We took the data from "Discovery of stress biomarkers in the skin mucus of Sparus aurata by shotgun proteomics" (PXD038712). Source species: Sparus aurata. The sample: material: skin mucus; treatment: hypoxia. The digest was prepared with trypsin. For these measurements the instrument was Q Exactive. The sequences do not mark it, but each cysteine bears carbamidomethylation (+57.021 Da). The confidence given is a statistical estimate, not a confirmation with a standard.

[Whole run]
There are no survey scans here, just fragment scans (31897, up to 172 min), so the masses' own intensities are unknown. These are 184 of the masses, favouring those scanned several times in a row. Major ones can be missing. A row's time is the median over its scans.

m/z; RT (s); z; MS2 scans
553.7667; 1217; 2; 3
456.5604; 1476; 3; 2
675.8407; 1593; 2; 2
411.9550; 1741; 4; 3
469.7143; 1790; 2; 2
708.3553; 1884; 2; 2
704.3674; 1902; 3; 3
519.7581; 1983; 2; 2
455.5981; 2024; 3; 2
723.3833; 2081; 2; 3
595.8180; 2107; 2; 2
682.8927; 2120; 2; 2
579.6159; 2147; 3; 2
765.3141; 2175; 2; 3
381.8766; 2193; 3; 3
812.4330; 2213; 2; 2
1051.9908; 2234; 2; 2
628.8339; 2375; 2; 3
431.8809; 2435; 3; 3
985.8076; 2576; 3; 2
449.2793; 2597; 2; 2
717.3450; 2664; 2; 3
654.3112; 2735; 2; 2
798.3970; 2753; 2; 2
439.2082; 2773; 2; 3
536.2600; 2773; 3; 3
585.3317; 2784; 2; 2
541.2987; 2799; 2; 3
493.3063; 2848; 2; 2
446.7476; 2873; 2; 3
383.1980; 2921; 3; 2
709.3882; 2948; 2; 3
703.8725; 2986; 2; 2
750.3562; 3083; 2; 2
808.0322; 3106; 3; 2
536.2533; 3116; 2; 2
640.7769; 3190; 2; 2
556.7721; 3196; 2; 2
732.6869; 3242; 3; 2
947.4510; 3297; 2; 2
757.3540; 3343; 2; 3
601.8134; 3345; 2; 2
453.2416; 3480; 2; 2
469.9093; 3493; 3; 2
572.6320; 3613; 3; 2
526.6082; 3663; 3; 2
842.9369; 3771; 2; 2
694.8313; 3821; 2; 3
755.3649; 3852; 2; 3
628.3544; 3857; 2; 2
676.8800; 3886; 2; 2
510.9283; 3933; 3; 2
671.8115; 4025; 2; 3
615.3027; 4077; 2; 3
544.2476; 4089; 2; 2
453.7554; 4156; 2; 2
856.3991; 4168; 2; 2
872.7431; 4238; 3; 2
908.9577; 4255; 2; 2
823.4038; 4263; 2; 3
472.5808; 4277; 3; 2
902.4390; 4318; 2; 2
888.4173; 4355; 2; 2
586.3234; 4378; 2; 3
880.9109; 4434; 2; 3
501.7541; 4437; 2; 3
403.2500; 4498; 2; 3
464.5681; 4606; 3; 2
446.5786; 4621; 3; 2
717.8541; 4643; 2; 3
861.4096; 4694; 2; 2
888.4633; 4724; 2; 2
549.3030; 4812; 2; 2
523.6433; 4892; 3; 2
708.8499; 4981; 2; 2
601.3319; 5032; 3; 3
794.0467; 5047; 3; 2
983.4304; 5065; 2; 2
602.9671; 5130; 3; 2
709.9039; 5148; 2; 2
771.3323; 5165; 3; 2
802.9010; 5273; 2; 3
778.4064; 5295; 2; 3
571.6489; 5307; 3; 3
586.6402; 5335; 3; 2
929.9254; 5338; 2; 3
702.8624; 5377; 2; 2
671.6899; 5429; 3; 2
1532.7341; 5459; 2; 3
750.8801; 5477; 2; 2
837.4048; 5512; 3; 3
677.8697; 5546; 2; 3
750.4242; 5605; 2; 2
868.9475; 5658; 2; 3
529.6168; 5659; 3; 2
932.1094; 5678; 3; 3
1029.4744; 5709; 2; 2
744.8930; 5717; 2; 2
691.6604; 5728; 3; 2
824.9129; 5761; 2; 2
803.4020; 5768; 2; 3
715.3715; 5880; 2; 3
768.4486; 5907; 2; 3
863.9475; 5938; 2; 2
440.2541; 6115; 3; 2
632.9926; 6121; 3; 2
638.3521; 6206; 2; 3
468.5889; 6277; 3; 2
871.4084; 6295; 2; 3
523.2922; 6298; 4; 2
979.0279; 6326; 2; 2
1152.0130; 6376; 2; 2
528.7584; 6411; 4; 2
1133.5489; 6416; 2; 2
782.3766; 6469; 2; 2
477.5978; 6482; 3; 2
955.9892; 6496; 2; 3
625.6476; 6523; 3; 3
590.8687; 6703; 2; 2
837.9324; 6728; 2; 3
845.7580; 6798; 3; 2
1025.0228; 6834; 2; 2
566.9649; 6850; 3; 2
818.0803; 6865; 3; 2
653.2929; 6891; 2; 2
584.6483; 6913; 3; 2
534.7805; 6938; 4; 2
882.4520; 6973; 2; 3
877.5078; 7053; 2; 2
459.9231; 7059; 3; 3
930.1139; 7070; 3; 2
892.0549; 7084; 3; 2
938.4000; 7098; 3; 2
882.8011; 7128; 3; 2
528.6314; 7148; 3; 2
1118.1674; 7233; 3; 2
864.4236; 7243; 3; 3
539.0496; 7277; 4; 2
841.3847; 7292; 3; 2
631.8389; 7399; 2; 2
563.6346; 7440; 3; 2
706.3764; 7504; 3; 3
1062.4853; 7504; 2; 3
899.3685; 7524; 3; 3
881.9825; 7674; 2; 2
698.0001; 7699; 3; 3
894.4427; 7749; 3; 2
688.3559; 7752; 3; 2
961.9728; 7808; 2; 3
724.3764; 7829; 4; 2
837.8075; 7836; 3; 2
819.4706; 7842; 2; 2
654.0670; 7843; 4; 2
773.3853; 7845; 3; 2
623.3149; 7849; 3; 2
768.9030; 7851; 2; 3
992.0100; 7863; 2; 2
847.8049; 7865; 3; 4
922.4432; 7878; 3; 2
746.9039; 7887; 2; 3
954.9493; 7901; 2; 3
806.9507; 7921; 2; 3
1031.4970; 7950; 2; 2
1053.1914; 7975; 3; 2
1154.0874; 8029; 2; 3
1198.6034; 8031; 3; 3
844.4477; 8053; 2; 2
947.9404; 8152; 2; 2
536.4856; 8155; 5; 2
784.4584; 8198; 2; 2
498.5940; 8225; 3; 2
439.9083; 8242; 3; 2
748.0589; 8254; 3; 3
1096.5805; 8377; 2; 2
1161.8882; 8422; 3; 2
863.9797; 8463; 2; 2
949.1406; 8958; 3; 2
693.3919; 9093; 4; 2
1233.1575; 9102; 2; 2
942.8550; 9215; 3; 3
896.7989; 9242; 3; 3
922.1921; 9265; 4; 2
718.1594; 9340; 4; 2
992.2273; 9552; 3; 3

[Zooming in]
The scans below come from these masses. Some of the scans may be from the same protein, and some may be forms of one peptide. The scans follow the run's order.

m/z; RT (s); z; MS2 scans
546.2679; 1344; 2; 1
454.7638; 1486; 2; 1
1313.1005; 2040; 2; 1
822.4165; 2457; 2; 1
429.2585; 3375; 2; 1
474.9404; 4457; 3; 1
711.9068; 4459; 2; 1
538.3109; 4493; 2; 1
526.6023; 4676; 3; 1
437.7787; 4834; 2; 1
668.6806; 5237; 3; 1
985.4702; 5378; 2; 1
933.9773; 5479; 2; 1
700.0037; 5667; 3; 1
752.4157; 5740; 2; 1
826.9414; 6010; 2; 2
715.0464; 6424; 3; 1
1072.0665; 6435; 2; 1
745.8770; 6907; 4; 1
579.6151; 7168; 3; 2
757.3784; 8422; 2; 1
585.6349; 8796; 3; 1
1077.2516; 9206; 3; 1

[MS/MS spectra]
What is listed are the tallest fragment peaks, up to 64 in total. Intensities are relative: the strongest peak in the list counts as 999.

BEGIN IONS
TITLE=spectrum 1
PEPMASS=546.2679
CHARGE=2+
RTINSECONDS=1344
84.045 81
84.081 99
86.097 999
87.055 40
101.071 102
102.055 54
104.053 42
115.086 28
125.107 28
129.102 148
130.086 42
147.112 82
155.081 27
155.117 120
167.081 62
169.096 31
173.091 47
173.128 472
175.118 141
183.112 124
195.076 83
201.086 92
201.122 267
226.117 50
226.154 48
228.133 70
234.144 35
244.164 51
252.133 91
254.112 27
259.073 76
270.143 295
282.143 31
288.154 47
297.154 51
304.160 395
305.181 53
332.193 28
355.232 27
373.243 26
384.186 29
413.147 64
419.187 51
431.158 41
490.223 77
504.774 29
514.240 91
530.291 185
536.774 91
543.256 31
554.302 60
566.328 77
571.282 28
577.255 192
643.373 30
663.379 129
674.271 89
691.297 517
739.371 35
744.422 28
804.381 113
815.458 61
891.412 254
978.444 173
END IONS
Peak annotations: 175.118: y1 +R, 304.160: y2 +E, 419.187: y3 +D, 490.223: y4 +A, 577.255: y5 +S, 691.297: y6 +N, 804.381: y7 +I, 891.412: y8 +S, 978.444: y9 +S, 201.122: b2 +LS, 288.154: b3 +S, 674.271: y6-NH3, 183.112: b2-H2O, 270.143: b3-H2O, 173.128: a2, 228.133: int IN, 84.045: E-H2O immonium, 86.097: L/I immonium, 87.055: N immonium, 102.055: E immonium
Suggested sequence: LSSINSADER
Reliability: 0.99

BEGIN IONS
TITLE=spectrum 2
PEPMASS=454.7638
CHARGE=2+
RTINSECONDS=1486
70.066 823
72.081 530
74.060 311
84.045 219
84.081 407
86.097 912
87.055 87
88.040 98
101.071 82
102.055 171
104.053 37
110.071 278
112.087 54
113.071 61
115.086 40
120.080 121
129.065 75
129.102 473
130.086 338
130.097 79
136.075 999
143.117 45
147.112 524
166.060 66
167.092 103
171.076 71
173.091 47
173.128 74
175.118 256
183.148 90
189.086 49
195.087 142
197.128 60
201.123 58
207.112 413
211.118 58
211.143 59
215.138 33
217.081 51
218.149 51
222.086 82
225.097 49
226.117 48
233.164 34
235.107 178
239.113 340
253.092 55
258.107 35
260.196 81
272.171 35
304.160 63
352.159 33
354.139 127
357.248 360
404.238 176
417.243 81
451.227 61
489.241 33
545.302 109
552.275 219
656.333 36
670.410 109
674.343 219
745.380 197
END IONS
Peak annotations: 147.112: y1 +K, 260.196: y2 +L, 357.248: y3 +P, 670.410: y6 +DVV, 404.238: y7(2+) +H, 239.113: b2 +TH, 354.139: b3 +D, 552.275: b5 +VV, 129.102: y1-H2O, 130.086: y1-NH3, 74.060: a1, 211.118: a2, 183.148: int PL-CO, 197.128: int VP, 211.143: int PL, 225.097: int HD-CO, 253.092: int HD, 352.159: int HDV, 451.227: int HDVV, 70.066: P immonium, 72.081: V immonium, 84.081: K-NH3 immonium, 86.097: L/I immonium, 88.040: D immonium, 110.071: H immonium
Suggested sequence: THDVVPLK
Reliability: 0.99
Probable second peptide in the scan: YAEQLER, 2+, precursor 454.73. Ions: 175.118: y1, 235.107: b2, 304.160: y2, 417.243: y3, 545.302: y4, 674.343: y5, 745.380: y6

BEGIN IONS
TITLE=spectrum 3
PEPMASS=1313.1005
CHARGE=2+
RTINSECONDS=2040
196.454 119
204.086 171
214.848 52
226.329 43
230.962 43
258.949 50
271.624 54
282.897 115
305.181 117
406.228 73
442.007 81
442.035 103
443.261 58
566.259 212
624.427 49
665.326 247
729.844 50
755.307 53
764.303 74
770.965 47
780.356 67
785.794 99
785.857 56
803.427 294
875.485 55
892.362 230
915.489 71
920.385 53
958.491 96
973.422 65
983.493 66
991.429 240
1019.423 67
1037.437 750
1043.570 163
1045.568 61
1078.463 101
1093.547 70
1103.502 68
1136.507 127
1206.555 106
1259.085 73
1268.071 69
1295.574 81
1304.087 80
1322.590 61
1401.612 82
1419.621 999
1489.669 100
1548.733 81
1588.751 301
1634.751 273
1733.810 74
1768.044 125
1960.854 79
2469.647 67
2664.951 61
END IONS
Peak annotations: 305.181: y3 +GTK, 406.228: y4 +T, 566.259: y5 +C, 665.326: y6 +V, 780.356: y7 +D, 1037.437: y9 +PC, 1136.507: y10 +V, 1419.621: y13 +PGE, 1634.751: y15 +SK, 1733.810: y16 +V, 1103.502: y20(2+), 764.303: b8, 892.362: b9 +Q, 991.429: b10 +V, 1078.463: b11 +S, 1206.555: b12 +K, 1489.669: b15 +PGE, 1588.751: b16 +V, 1960.854: b19 +PCD, 1019.423: y9-H2O, 1401.612: y13-H2O, 973.422: b10-H2O, 1304.087: p-H2O(2+), 443.261: int QVSK
Suggested sequence: ASSSSSEQQVSKPGEVPCDVCTGTK
Reliability: 0.90

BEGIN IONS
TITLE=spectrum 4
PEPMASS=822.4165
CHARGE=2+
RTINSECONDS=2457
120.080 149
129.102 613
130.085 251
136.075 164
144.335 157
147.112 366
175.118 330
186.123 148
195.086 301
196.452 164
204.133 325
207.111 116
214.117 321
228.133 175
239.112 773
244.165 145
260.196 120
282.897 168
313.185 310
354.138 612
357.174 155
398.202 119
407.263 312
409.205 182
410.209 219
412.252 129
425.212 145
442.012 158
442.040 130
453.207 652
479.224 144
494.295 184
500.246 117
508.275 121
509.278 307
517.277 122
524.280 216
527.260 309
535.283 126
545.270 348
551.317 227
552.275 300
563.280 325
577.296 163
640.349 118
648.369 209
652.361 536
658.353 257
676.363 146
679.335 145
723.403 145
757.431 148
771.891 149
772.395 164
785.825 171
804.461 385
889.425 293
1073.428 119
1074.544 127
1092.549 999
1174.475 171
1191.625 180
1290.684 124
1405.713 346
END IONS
Compared with scan 2, the neutral mass is about 735.31 Da heavier. Shared peaks include that scan's b2, b3, b5 and y1. Shifted by that mass, divided by the ion's charge: that scan's y3 to 1092.549 (y9 here), y6 to 1405.713 (y12 here), y7(2+) to 771.891 (y13(2+) here).
Peak annotations: 147.112: y1 +K, 204.133: y2 +G, 1092.549: y9, 1191.625: y10 +V, 1290.684: y11 +V, 1405.713: y12 +D, 771.891: y13(2+) +H, 239.112: b2 +TH, 354.138: b3 +D, 453.207: b4 +V, 552.275: b5 +V, 129.102: y1-H2O, 130.085: y1-NH3, 186.123: y2-H2O, 1074.544: y9-H2O, 425.212: a4, 524.280: a5, 136.075: Y immonium, 772.395: y13(2+) isotope
Suggested sequence: THDVVPLKEEYEGK
Reliability: 0.99

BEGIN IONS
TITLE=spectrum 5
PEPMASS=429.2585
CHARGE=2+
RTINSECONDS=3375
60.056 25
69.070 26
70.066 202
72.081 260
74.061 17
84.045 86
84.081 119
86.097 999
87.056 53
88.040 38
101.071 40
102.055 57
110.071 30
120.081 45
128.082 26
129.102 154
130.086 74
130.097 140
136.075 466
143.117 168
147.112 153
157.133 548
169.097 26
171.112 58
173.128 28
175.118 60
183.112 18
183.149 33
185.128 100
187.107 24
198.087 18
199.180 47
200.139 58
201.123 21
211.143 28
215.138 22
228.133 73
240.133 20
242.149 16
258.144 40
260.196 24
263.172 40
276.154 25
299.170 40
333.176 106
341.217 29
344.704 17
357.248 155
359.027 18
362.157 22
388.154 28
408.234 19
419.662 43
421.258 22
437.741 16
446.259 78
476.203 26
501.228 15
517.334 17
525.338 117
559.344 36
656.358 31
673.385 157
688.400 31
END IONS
Peak annotations: 147.112: y1 +K, 276.154: y2 +E, 333.176: y3 +G, 446.259: y4 +L, 559.344: y5 +L, 673.385: y6 +N, 185.128: b2 +AI, 299.170: b3 +N, 525.338: b5 +LL, 129.102: y1-H2O, 130.086: y1-NH3, 258.144: y2-H2O, 656.358: y6-NH3, 157.133: a2, 143.117: int LG-CO, 171.112: int LG, 200.139: int IN-CO, 228.133: int IN, 341.217: int INL, 84.045: E-H2O immonium, 84.081: K-NH3 immonium, 86.097: L/I immonium, 87.056: N immonium, 102.055: E immonium
Suggested sequence: AINLLGEK
Reliability: 0.99

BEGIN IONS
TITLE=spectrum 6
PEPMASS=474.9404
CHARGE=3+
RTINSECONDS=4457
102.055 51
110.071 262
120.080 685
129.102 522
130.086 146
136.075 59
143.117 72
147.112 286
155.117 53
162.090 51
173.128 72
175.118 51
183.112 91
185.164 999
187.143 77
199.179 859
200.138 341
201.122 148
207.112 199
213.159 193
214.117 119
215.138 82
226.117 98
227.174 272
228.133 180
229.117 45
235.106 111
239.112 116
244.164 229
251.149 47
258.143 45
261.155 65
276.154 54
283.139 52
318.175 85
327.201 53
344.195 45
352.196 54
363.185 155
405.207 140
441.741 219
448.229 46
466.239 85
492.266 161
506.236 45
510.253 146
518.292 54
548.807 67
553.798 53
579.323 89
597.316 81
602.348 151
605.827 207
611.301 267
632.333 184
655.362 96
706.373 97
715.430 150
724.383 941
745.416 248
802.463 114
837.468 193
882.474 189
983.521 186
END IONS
Peak annotations: 147.112: y1 +K, 261.155: y2 +N, 318.175: y3 +G, 405.207: y4 +S, 518.292: y5 +L, 632.333: y6 +N, 745.416: y7 +L, 882.474: y8 +H, 441.741: y8(2+), 983.521: y9 +T, 492.266: y9(2+), 548.807: y10(2+) +L, 605.827: y11(2+) +N, 655.362: y12(2+) +V, 213.159: b2 +LV, 327.201: b3 +N, 129.102: y1-H2O, 130.086: y1-NH3, 597.316: y11-NH3(2+), 185.164: a2, 258.143: int LSG, 352.196: int LTH, 466.239: int NLTH, 110.071: H immonium
Suggested sequence: LVNLTHLNLSGNK
Reliability: 0.99

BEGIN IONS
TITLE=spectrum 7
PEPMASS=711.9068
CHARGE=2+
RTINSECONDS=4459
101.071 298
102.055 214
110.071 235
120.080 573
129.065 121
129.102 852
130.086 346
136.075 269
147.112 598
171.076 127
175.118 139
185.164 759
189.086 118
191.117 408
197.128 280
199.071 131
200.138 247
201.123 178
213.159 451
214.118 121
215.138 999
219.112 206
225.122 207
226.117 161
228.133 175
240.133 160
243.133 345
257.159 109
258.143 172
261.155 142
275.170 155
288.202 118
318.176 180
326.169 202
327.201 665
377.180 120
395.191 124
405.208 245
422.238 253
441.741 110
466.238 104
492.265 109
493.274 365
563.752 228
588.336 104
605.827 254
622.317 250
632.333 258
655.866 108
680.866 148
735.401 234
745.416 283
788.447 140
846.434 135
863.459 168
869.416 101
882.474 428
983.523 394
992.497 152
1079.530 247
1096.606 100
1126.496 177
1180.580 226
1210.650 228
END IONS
Same neutral mass as scan 6, at another charge and at about the same time. The peaks in common include that scan's y4, y6, y7, y8, y8(2+), y9, y9(2+) and y11(2+).
Peak annotations: 147.112: y1 +K, 261.155: y2 +N, 318.176: y3 +G, 405.208: y4 +S, 632.333: y6 +NL, 745.416: y7 +L, 882.474: y8 +H, 441.741: y8(2+), 983.523: y9 +T, 492.265: y9(2+), 1096.606: y10 +L, 1210.650: y11 +N, 605.827: y11(2+), 213.159: b2 +LV, 327.201: b3 +N, 129.102: y1-H2O, 130.086: y1-NH3, 185.164: a2, 240.133: int LSG-H2O, 258.143: int LSG, 466.238: int NLTH, 110.071: H immonium
Suggested sequence: LVNLTHLNLSGNK
Reliability: 0.99
Probable second peptide in the scan: ELTSEQLEAFQK, 2+, precursor 711.86. Ions: 243.133: b2, 275.170: y2, 422.238: y3, 493.274: y4, 622.317: y5, 735.401: y6, 863.459: y7, 992.497: y8, 1079.530: y9, 1180.580: y10

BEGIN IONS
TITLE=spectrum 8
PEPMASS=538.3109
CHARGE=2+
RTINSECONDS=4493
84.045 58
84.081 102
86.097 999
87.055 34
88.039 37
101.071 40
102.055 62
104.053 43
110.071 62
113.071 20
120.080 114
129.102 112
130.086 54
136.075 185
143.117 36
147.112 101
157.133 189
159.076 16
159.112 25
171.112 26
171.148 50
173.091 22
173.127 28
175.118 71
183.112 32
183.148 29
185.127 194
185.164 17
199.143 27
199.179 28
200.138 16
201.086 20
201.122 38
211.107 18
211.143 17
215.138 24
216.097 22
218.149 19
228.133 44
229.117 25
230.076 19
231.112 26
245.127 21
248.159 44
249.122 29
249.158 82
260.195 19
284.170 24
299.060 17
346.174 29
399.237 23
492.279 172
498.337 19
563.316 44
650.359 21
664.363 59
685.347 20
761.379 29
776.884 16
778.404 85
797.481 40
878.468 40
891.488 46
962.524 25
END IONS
Peak annotations: 147.112: y1 +K, 248.159: y2 +T, 492.279: y4 +PF, 563.316: y5 +A, 664.363: y6 +T, 778.404: y7 +N, 891.488: y8 +L, 962.524: y9 +A, 185.127: b2 +LA, 129.102: y1-H2O, 130.086: y1-NH3, 761.379: y7-NH3, 157.133: a2, 173.091: int TA, 200.138: int LN-CO, 216.097: int NT, 228.133: int LN, 231.112: int FT-H2O, 245.127: int PF, 249.122: int FT, 346.174: int PFT, 84.081: K-NH3 immonium, 86.097: L/I immonium, 87.055: N immonium, 120.080: F immonium
Suggested sequence: LALNTAPFTK
Reliability: 0.99

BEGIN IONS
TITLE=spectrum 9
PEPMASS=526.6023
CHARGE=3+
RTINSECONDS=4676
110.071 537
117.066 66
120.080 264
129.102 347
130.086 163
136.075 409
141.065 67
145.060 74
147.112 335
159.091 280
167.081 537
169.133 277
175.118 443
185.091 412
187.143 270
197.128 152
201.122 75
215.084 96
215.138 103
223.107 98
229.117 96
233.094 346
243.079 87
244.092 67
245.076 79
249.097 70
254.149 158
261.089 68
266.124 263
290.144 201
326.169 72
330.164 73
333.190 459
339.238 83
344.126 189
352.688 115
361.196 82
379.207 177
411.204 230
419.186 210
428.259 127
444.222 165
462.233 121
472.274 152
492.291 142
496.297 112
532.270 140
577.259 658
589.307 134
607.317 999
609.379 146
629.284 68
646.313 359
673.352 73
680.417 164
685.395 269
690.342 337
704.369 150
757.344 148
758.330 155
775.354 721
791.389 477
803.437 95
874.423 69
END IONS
Peak annotations: 175.118: y1 +R, 290.144: y2 +D, 419.186: y3 +E, 532.270: y4 +L, 646.313: y5 +N, 775.354: y6 +E, 874.423: y7 +V, 266.124: b2 +HQ, 379.207: b3 +L, 492.291: b4 +I, 607.317: b5 +D, 704.369: b6 +P, 352.688: b6(2+), 803.437: b7 +V, 629.284: y5-NH3, 757.344: y6-H2O, 758.330: y6-NH3, 249.097: b2-NH3, 361.196: b3-H2O, 589.307: b5-H2O, 326.169: int IDP, 110.071: H immonium
Suggested sequence: HQLIDPVENLEDR
Reliability: 0.99

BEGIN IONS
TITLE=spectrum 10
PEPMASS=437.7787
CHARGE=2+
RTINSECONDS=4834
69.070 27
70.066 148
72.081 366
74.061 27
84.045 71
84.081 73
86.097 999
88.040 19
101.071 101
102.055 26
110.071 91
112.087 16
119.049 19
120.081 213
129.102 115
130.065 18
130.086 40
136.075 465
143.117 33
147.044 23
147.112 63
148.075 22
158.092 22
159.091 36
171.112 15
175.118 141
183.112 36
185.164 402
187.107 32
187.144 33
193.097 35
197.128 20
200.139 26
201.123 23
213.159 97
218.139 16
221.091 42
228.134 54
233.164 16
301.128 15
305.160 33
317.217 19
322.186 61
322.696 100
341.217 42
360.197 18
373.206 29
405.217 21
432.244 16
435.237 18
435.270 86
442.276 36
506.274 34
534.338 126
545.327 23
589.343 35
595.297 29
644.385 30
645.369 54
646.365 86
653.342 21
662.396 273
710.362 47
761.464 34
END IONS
Peak annotations: 175.118: y1 +R, 322.186: y2 +F, 435.270: y3 +L, 534.338: y4 +V, 662.396: y5 +Q, 761.464: y6 +V, 213.159: b2 +LV, 341.217: b3 +Q, 158.092: y1-NH3, 305.160: y2-NH3, 645.369: y5-NH3, 185.164: a2, 200.139: int VQ-CO, 228.134: int VQ, 72.081: V immonium, 84.045: Q-NH3 immonium, 86.097: L/I immonium, 101.071: Q immonium, 112.087: R-NH3 immonium, 120.081: F immonium
Suggested sequence: LVQVLFR
Reliability: 0.99

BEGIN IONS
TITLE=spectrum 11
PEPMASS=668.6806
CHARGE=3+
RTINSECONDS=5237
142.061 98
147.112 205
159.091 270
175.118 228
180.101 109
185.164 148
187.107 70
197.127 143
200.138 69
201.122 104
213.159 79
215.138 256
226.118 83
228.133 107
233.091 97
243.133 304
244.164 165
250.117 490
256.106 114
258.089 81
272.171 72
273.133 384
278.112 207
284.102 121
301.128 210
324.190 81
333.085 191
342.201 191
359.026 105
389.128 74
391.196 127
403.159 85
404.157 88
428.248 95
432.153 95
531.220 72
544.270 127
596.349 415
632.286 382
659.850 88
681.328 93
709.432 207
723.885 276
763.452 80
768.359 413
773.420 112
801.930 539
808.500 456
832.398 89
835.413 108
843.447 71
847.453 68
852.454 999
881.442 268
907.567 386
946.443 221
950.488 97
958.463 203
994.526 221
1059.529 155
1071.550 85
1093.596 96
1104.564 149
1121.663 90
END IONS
Peak annotations: 175.118: y1 +R, 1104.564: y10, 723.885: y13(2+) +SVR, 773.420: y14(2+) +V, 801.930: y15(2+) +G, 852.454: y16(2+) +T, 301.128: b2 +NW, 544.270: y10-NH3(2+), 843.447: y16-H2O(2+), 284.102: b2-NH3, 273.133: a2, 159.091: W immonium
Suggested sequence: NWTGVSVRPPSYEGTVVR
Reliability: 0.90

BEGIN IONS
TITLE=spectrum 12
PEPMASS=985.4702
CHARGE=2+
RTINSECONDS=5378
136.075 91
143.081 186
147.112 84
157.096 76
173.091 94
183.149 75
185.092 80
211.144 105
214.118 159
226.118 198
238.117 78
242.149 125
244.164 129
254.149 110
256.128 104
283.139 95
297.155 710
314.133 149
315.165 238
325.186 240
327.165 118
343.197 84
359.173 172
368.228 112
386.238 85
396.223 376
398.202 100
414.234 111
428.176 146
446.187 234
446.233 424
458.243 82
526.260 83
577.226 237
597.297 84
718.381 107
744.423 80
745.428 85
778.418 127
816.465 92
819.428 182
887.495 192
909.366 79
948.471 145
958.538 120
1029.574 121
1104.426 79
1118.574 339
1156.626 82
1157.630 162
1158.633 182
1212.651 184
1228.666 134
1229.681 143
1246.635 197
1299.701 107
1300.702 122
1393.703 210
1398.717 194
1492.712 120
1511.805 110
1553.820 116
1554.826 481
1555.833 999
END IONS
Peak annotations: 446.233: y4, 718.381: y7 +GSK, 819.428: y8 +T, 948.471: y9 +E, 1118.574: y11 +GL, 1246.635: y12 +Q, 1393.703: y13 +F, 446.187: b4, 577.226: b5 +M, 909.366: b8 +FQG, 314.133: b3-H2O, 428.176: b4-H2O
Suggested sequence: (ac)-TSTNMFQGLETGSKPSSR
Reliability: 0.99

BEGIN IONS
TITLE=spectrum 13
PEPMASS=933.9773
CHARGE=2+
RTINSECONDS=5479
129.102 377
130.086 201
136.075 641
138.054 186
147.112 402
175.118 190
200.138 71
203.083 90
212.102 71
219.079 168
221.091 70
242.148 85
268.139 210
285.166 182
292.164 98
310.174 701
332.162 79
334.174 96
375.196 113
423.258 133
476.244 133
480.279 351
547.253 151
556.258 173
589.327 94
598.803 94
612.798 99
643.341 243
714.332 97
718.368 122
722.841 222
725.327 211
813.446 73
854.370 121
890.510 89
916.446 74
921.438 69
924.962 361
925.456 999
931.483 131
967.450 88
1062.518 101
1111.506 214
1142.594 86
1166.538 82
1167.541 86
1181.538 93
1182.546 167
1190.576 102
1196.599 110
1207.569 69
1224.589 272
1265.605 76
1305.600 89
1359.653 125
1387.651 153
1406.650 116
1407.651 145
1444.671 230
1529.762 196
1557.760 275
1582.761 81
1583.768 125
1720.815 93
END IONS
Peak annotations: 147.112: y1 +K, 310.174: y2 +Y, 423.258: y3 +L, 480.279: y4 +G, 643.341: y5 +Y, 813.446: y7 +GL, 1142.594: y10 +ELS, 1582.761: y14, 285.166: b2 +QR, 725.327: b6, 854.370: b7 +E, 967.450: b8 +L, 1111.506: b10 +SG, 556.258: b10(2+), 1224.589: b11 +L, 612.798: b11(2+), 1387.651: b12 +Y, 1444.671: b13 +G, 722.841: b13(2+), 1557.760: b14 +L, 1720.815: b15 +Y, 129.102: y1-H2O, 130.086: y1-NH3, 292.164: y2-H2O, 268.139: b2-NH3, 547.253: b10-H2O(2+), 1207.569: b11-NH3, 714.332: b13-NH3(2+), 1196.599: a11, 1359.653: a12, 1529.762: a14, 924.962: p-H2O(2+), 925.456: p-NH3(2+), 212.102: int PN, 221.091: int YG, 334.174: int GLY, 136.075: Y immonium, 1583.768: y14 isotope
Suggested sequence: QRPNNDELSGLYGLYK
Reliability: 0.90

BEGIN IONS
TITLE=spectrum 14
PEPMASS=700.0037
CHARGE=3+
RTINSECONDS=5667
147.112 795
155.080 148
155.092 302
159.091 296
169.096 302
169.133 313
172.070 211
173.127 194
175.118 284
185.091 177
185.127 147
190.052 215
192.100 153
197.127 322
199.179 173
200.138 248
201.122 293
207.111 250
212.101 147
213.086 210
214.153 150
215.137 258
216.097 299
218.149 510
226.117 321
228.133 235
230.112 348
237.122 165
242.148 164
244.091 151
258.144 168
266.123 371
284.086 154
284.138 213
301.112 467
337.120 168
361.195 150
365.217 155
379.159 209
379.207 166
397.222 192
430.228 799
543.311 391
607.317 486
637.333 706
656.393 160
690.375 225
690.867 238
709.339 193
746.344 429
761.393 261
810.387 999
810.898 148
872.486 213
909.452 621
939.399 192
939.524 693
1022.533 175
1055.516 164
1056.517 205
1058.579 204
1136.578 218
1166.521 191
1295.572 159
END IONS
Compared with scan 9, the neutral mass is about 520.20 Da heavier. The peaks in common include scan 9's b2, b3 and b5. Shifted by that mass: that scan's y3 to 939.399 (y7 here), y5 to 1166.521 (y9 here), y6 to 1295.572 (y10 here).
Peak annotations: 147.112: y1 +K, 939.399: y7, 1166.521: y9 +NL, 1295.572: y10 +E, 746.344: y12(2+) +PV, 266.123: b2 +HQ, 379.207: b3 +L, 607.317: b5 +ID, 361.195: b3-H2O
Suggested sequence: HQLIDPVENLEDRMCTK
Reliability: 0.90

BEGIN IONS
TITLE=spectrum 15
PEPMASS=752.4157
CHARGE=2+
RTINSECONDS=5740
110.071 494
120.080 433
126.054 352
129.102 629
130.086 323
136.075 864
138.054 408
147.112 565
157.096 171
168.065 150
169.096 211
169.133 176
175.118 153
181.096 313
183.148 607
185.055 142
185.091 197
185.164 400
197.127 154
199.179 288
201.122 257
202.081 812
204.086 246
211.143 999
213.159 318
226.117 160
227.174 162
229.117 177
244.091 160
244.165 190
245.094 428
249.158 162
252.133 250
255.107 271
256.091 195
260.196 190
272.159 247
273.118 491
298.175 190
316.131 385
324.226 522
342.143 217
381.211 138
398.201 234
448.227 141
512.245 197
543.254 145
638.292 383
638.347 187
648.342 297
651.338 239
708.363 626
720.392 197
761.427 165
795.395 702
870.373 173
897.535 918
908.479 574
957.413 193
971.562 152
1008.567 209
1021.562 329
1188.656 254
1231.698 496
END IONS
Peak annotations: 398.201: y3 +HIE, 512.245: y4 +N, 708.363: y6 +PV, 795.395: y7 +S, 908.479: y8 +I, 1021.562: y9 +I, 1231.698: y11 +PL, 202.081: b2 +NS, 273.118: b3 +A, 185.055: b2-NH3, 255.107: b3-H2O, 256.091: b3-NH3, 298.175: int ISP, 324.226: int PLI, 448.227: int PVNH, 110.071: H immonium
Suggested sequence: NSAPLIISPVNHIE
Reliability: 0.99

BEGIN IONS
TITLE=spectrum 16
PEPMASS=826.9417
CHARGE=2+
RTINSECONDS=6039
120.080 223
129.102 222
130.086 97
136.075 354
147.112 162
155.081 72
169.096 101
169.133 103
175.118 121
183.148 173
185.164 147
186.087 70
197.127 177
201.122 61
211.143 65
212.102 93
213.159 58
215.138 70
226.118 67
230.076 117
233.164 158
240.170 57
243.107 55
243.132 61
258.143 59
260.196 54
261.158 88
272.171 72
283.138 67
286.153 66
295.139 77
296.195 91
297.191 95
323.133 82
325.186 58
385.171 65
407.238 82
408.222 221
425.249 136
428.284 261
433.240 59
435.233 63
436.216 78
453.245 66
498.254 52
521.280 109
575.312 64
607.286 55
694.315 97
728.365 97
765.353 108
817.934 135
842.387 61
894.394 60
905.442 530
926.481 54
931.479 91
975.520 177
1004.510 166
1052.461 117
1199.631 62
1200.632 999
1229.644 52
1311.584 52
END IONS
Peak annotations: 175.118: y1 +R, 521.280: y4 +FQA, 905.442: y8, 1004.510: y9 +V, 1200.632: y11 +PV, 186.087: b2 +QG, 243.107: b3 +G, 453.245: b5 +PI, 323.133: b4-NH3, 435.233: b5-H2O, 436.216: b5-NH3, 425.249: a5, 817.934: p-H2O(2+), 212.102: int GGP, 296.195: int PVV, 325.186: int GGPI, 385.171: int PTAD, 120.080: F immonium
Suggested sequence: QGGPIPVVPTADFQAR
Reliability: 0.90

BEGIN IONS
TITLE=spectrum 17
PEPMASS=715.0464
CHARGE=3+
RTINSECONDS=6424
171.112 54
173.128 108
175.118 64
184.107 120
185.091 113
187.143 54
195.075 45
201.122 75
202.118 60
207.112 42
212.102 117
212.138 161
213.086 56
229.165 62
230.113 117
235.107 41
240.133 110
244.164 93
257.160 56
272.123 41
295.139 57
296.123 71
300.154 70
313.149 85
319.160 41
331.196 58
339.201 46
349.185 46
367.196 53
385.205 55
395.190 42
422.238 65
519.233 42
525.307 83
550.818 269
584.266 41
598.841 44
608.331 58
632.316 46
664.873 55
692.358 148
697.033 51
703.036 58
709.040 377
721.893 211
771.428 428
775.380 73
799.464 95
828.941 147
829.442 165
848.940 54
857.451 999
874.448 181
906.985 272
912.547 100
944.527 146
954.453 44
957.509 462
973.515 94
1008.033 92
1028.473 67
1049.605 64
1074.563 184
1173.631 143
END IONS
Peak annotations: 175.118: y1 +R, 944.527: y9, 550.818: y10(2+) +R, 608.331: y11(2+) +D, 664.873: y12(2+) +I, 721.893: y13(2+) +N, 771.428: y14(2+) +V, 828.941: y15(2+) +D, 857.451: y16(2+) +G, 906.985: y17(2+) +V, 957.509: y18(2+) +T, 1008.033: y19(2+) +T, 230.113: b2 +QT, 848.940: y16-NH3(2+), 212.102: b2-H2O, 213.086: b2-NH3, 313.149: b3-H2O, 584.266: b6-H2O, 202.118: a2, 709.040: p-H2O(3+), 171.112: int GI, 173.128: int TV-CO, 201.122: int TV, 272.123: int VGD, 829.442: y15(2+) isotope
Suggested sequence: QTTVGDVNIDRPGIFNIAGR
Reliability: 0.99
Probable second peptide in the scan: AYFHLLNQISPK, 2+, precursor 715.90. Ions: 235.107: b2, 244.164: y2, 331.196: y3, 519.233: b4, 632.316: b5, 799.464: y7, 912.547: y8, 1049.605: y9

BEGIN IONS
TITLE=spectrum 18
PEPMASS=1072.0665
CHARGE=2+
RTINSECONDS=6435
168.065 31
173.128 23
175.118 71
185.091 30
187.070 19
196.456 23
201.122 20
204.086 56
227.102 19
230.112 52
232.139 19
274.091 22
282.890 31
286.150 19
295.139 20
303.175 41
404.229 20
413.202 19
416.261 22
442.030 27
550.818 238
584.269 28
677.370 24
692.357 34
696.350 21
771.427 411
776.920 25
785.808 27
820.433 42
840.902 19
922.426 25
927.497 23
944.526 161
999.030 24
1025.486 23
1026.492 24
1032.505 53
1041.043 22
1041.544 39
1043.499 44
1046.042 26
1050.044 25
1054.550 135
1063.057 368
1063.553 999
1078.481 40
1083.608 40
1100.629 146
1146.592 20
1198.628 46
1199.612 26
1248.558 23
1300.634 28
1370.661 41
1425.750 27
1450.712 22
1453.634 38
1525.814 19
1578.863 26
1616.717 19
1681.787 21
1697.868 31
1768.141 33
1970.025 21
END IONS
The same neutral mass as scan 17, in a different charge state and at about the same time. The peaks in common include that scan's b2, y1, y9, y10(2+) and y14(2+).
Peak annotations: 175.118: y1 +R, 232.139: y2 +G, 303.175: y3 +A, 416.261: y4 +I, 677.370: y6 +FN, 944.526: y9 +PGI, 1100.629: y10 +R, 550.818: y10(2+), 771.427: y14(2+), 230.112: b2 +QT, 1043.499: b10, 286.150: y3-NH3, 927.497: y9-NH3, 1083.608: y10-NH3, 1198.628: y11-NH3, 1425.750: y13-NH3, 820.433: y15-NH3(2+), 999.030: y19-H2O(2+), 413.202: b4-NH3, 584.269: b6-H2O, 1025.486: b10-H2O, 1063.057: p-H2O(2+), 1063.553: p-NH3(2+), 173.128: int TV-CO, 201.122: int TV, 1026.492: b10-H2O isotope
Suggested sequence: QTTVGDVNIDRPGIFNIAGR
Reliability: 0.90

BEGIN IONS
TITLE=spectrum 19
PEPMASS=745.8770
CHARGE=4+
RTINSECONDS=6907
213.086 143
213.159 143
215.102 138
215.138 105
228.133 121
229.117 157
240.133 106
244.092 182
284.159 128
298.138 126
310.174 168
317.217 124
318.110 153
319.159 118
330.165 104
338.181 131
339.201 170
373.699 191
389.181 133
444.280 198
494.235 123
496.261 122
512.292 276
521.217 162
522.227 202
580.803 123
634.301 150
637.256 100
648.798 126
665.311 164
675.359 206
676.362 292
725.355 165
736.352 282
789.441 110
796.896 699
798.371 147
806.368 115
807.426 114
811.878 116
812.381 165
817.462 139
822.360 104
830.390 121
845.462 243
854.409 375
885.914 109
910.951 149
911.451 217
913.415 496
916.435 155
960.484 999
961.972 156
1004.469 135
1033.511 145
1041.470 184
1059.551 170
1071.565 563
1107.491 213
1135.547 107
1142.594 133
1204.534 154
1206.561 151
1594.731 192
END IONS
Peak annotations: 319.159: y3 +DGK, 521.217: y5 +SD, 634.301: y6 +L, 1071.565: y10, 796.896: y15(2+), 854.409: y16(2+) +D, 910.951: y17(2+) +L, 512.292: b4, 675.359: b5 +Y, 338.181: b5(2+), 373.699: b6(2+) +A, 845.462: b7 +V, 960.484: b8 +D, 1059.551: b9 +V, 580.803: b10(2+) +T, 1142.594: b10-H2O, 817.462: a7, 330.165: int TLD, 522.227: int PDTAH, 911.451: y17(2+) isotope
Suggested sequence: RVQQYAVDVTLDPDTAHPNLILSDDGK
Reliability: 0.90
Probable second peptide in the scan: HNNWIAPTVYQGMYNATTR, 3+, precursor 746.35. Ions: 665.311: b5, 725.355: y6, 736.352: b6, 913.415: y8, 1033.511: b9, 1041.470: y9, 1204.534: y10

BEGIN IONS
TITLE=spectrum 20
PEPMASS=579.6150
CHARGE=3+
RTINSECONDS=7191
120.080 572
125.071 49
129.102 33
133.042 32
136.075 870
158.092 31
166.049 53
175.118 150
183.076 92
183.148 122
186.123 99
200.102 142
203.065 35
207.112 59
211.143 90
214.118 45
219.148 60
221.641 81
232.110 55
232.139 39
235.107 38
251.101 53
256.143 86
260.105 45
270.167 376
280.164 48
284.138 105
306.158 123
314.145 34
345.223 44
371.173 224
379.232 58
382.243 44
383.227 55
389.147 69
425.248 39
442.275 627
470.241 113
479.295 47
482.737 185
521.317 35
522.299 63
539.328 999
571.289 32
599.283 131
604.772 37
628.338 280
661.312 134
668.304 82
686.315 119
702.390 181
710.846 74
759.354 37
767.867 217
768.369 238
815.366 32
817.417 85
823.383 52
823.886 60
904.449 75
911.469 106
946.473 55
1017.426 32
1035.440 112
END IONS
Peak annotations: 175.118: y1 +R, 232.139: y2 +G, 345.223: y3 +L, 442.275: y4 +P, 221.641: y4(2+), 539.328: y5 +P, 270.167: y5(2+), 702.390: y6 +Y, 817.417: y7 +D, 904.449: y8 +S, 211.143: b2 +PL, 371.173: b3 +C, 470.241: b4 +V, 599.283: b5 +E, 686.315: b6 +S, 1035.440: b9 +FSD, 158.092: y1-NH3, 425.248: y4-NH3, 522.299: y5-NH3, 668.304: b6-H2O, 815.366: b7-H2O, 1017.426: b9-H2O, 183.148: a2, 571.289: a5, 203.065: int SD, 207.112: int SF-CO, 232.110: int CV-CO, 235.107: int SF, 260.105: int CV, 389.147: int CVE, 120.080: F immonium, 133.042: C(cam) immonium, 136.075: Y immonium
Suggested sequence: PLCVESFSDYPPLGR
Reliability: 0.90

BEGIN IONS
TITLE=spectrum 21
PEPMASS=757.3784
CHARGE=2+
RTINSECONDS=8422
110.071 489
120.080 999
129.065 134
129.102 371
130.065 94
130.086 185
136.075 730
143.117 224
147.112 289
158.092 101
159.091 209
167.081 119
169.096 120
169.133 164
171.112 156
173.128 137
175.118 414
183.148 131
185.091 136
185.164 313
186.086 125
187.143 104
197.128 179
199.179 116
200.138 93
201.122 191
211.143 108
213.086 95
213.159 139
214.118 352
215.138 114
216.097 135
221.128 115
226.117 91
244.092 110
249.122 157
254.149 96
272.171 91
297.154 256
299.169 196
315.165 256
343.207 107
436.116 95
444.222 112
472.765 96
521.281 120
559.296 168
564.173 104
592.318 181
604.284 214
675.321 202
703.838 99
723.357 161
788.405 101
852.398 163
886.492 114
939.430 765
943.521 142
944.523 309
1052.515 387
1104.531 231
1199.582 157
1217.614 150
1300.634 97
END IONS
Peak annotations: 175.118: y1 +R, 521.281: y4 +AQF, 592.318: y5 +A, 723.357: y6 +M, 852.398: y7 +E, 939.430: y8 +S, 1052.515: y9 +I, 1199.582: y10 +F, 1300.634: y11 +T, 214.118: b2 +VN, 315.165: b3 +T, 158.092: y1-NH3, 297.154: b3-H2O, 444.222: b4-H2O, 120.080: F immonium
Suggested sequence: VNTFISEMAAQFR
Reliability: 0.99

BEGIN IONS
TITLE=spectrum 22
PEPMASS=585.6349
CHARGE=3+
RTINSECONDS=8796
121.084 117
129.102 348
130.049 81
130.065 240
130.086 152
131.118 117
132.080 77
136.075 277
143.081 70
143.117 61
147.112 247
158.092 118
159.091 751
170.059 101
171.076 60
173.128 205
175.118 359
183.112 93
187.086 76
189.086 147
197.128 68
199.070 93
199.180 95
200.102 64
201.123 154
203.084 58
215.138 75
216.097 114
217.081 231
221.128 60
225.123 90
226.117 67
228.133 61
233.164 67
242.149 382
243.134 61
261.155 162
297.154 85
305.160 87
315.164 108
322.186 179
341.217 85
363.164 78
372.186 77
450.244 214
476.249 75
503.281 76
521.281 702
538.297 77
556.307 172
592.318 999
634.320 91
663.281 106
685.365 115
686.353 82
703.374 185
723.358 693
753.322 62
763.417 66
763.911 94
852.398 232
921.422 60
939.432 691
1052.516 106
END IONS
Against scan 21, this peptide measures about 241.14 Da heavier. Recurring here: scan 21's y1, y4, y5, y6, y7, y8 and y9. Moved by the same mass: that scan's b3 to 556.307 (b5 here).
Peak annotations: 175.118: y1 +R, 322.186: y2 +F, 450.244: y3 +Q, 521.281: y4 +A, 592.318: y5 +A, 723.358: y6 +M, 852.398: y7 +E, 939.432: y8 +S, 1052.516: y9 +I, 242.149: b2 +LQ, 341.217: b3 +V, 556.307: b5 +NT, 703.374: b6 +F, 158.092: y1-NH3, 305.160: y2-NH3, 921.422: y8-H2O, 225.123: b2-NH3, 538.297: b5-H2O, 685.365: b6-H2O, 686.353: b6-NH3, 143.081: int AA, 173.128: int IS-CO, 183.112: int IS-H2O, 189.086: int SE-CO, 199.070: int SE-H2O, 200.102: int AQ, 201.123: int IS, 203.084: int MA, 216.097: int NT, 217.081: int SE, 228.133: int QV, 297.154: int VNT-H2O, 315.164: int VNT, 363.164: int NTF, 476.249: int NTFI
Suggested sequence: LQVNTFISEMAAQFR
Reliability: 0.99

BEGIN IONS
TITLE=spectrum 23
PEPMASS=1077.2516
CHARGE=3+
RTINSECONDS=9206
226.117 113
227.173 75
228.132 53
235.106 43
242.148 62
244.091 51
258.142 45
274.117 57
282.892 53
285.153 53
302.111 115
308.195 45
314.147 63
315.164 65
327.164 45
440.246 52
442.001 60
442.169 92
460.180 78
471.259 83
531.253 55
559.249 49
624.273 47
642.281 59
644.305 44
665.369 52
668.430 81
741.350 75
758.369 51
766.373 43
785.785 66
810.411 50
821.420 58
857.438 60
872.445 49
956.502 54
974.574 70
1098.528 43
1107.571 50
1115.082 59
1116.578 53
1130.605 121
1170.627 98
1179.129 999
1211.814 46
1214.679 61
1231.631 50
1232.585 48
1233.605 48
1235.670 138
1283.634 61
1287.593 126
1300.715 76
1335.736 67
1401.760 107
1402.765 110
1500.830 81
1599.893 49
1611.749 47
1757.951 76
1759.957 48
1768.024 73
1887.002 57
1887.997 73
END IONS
Peak annotations: 1130.605: y9, 1300.715: y11 +AV, 1401.760: y12 +T, 1500.830: y13 +V, 1599.893: y14 +V, 1757.951: y16 +GT, 1887.002: y17 +E, 1179.129: y21(2+), 1235.670: y22(2+) +L, 1335.736: y24(2+) +SI, 302.111: b2 +DW, 460.180: b4 +TG, 559.249: b5 +V, 872.445: b8 +SIL, 1170.627: y21-NH3(2+), 442.169: b4-H2O, 741.350: b7-H2O, 274.117: a2, 531.253: a5, 227.173: int IL, 242.148: int QL, 258.142: int TGV, 285.153: int AVN, 308.195: int LPP, 471.259: int PPLY, 1402.765: y12 isotope, 1887.997: y17 isotope
Suggested sequence: DWTGVSILPPLYEGTVVTAVNQLEETLRK picked at isotope +1
Reliability: 0.90

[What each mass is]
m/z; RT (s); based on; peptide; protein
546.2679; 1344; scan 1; LSSINSADER; EIF4B
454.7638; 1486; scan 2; THDVVPLK; E3 ubiquitin-protein ligase TRIM39-like (A0A671UEK1)
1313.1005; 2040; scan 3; ASSSSSEQQVSKPGEVPCDVCTGTK; a variant or close relative of E3 ubiquitin-protein ligase TRIM39-like (A0A671UEK1)
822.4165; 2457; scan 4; THDVVPLKEEYEGK; E3 ubiquitin-protein ligase TRIM39-like (A0A671UEK1)
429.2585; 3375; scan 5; AINLLGEK; DLST
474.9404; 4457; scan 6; LVNLTHLNLSGNK; Acidic leucine-rich nuclear phosphoprotein 32 family member (A0A671UQS4)
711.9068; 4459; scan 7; LVNLTHLNLSGNK; Acidic leucine-rich nuclear phosphoprotein 32 family member (A0A671UQS4)
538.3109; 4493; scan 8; LALNTAPFTK; a variant or close relative of E3 ubiquitin-protein ligase TRIM39-like (A0A671UEK1)
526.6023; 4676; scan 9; HQLIDPVENLEDR; E3 ubiquitin-protein ligase TRIM39-like (A0A671UEK1)
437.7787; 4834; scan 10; LVQVLFR; ACP6
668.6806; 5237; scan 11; NWTGVSVRPPSYEGTVVR; a variant or close relative of E3 ubiquitin-protein ligase TRIM39-like (A0A671UEK1)
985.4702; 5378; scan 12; (ac)-TSTNMFQGLETGSKPSSR; JPT2
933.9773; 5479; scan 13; QRPNNDELSGLYGLYK; Diazepam binding inhibitor, acyl-CoA binding protein (A0A671YYQ8)
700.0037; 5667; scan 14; HQLIDPVENLEDRMCTK; E3 ubiquitin-protein ligase TRIM39-like (A0A671UEK1)
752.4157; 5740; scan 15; NSAPLIISPVNHIE; a variant or close relative of E3 ubiquitin-protein ligase TRIM39-like (A0A671UEK1)
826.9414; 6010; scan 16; QGGPIPVVPTADFQAR; GLUD2
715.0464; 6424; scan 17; QTTVGDVNIDRPGIFNIAGR; Diazepam binding inhibitor, acyl-CoA binding protein (A0A671YYQ8)
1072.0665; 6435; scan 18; QTTVGDVNIDRPGIFNIAGR; Diazepam binding inhibitor, acyl-CoA binding protein (A0A671YYQ8)
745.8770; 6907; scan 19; RVQQYAVDVTLDPDTAHPNLILSDDGK; a variant or close relative of E3 ubiquitin-protein ligase TRIM39-like (A0A671UEK1)
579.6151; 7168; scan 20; PLCVESFSDYPPLGR; Elongation factor 1-alpha (A0A671YTW0)
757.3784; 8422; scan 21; VNTFISEMAAQFR; E3 ubiquitin-protein ligase TRIM39-like (A0A671UEK1)
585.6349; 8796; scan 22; LQVNTFISEMAAQFR; E3 ubiquitin-protein ligase TRIM39-like (A0A671UEK1)
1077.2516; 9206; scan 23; DWTGVSILPPLYEGTVVTAVNQLEETLRK picked at isotope +1; a variant or close relative of E3 ubiquitin-protein ligase TRIM39-like (A0A671UEK1)

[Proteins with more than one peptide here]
- Scans 2, 3, 4, 8, 9, 11, 14, 15, 19, 21, 22 and 23: 12 peptides of E3 ubiquitin-protein ligase TRIM39-like (LOC115586077, A0A671UEK1) or of its close relatives.
- Scans 13, 17 and 18: 2 peptides of Diazepam binding inhibitor, acyl-CoA binding protein (LOC115576979, A0A671YYQ8). These scans cover residues 17-52 of its 88 residues.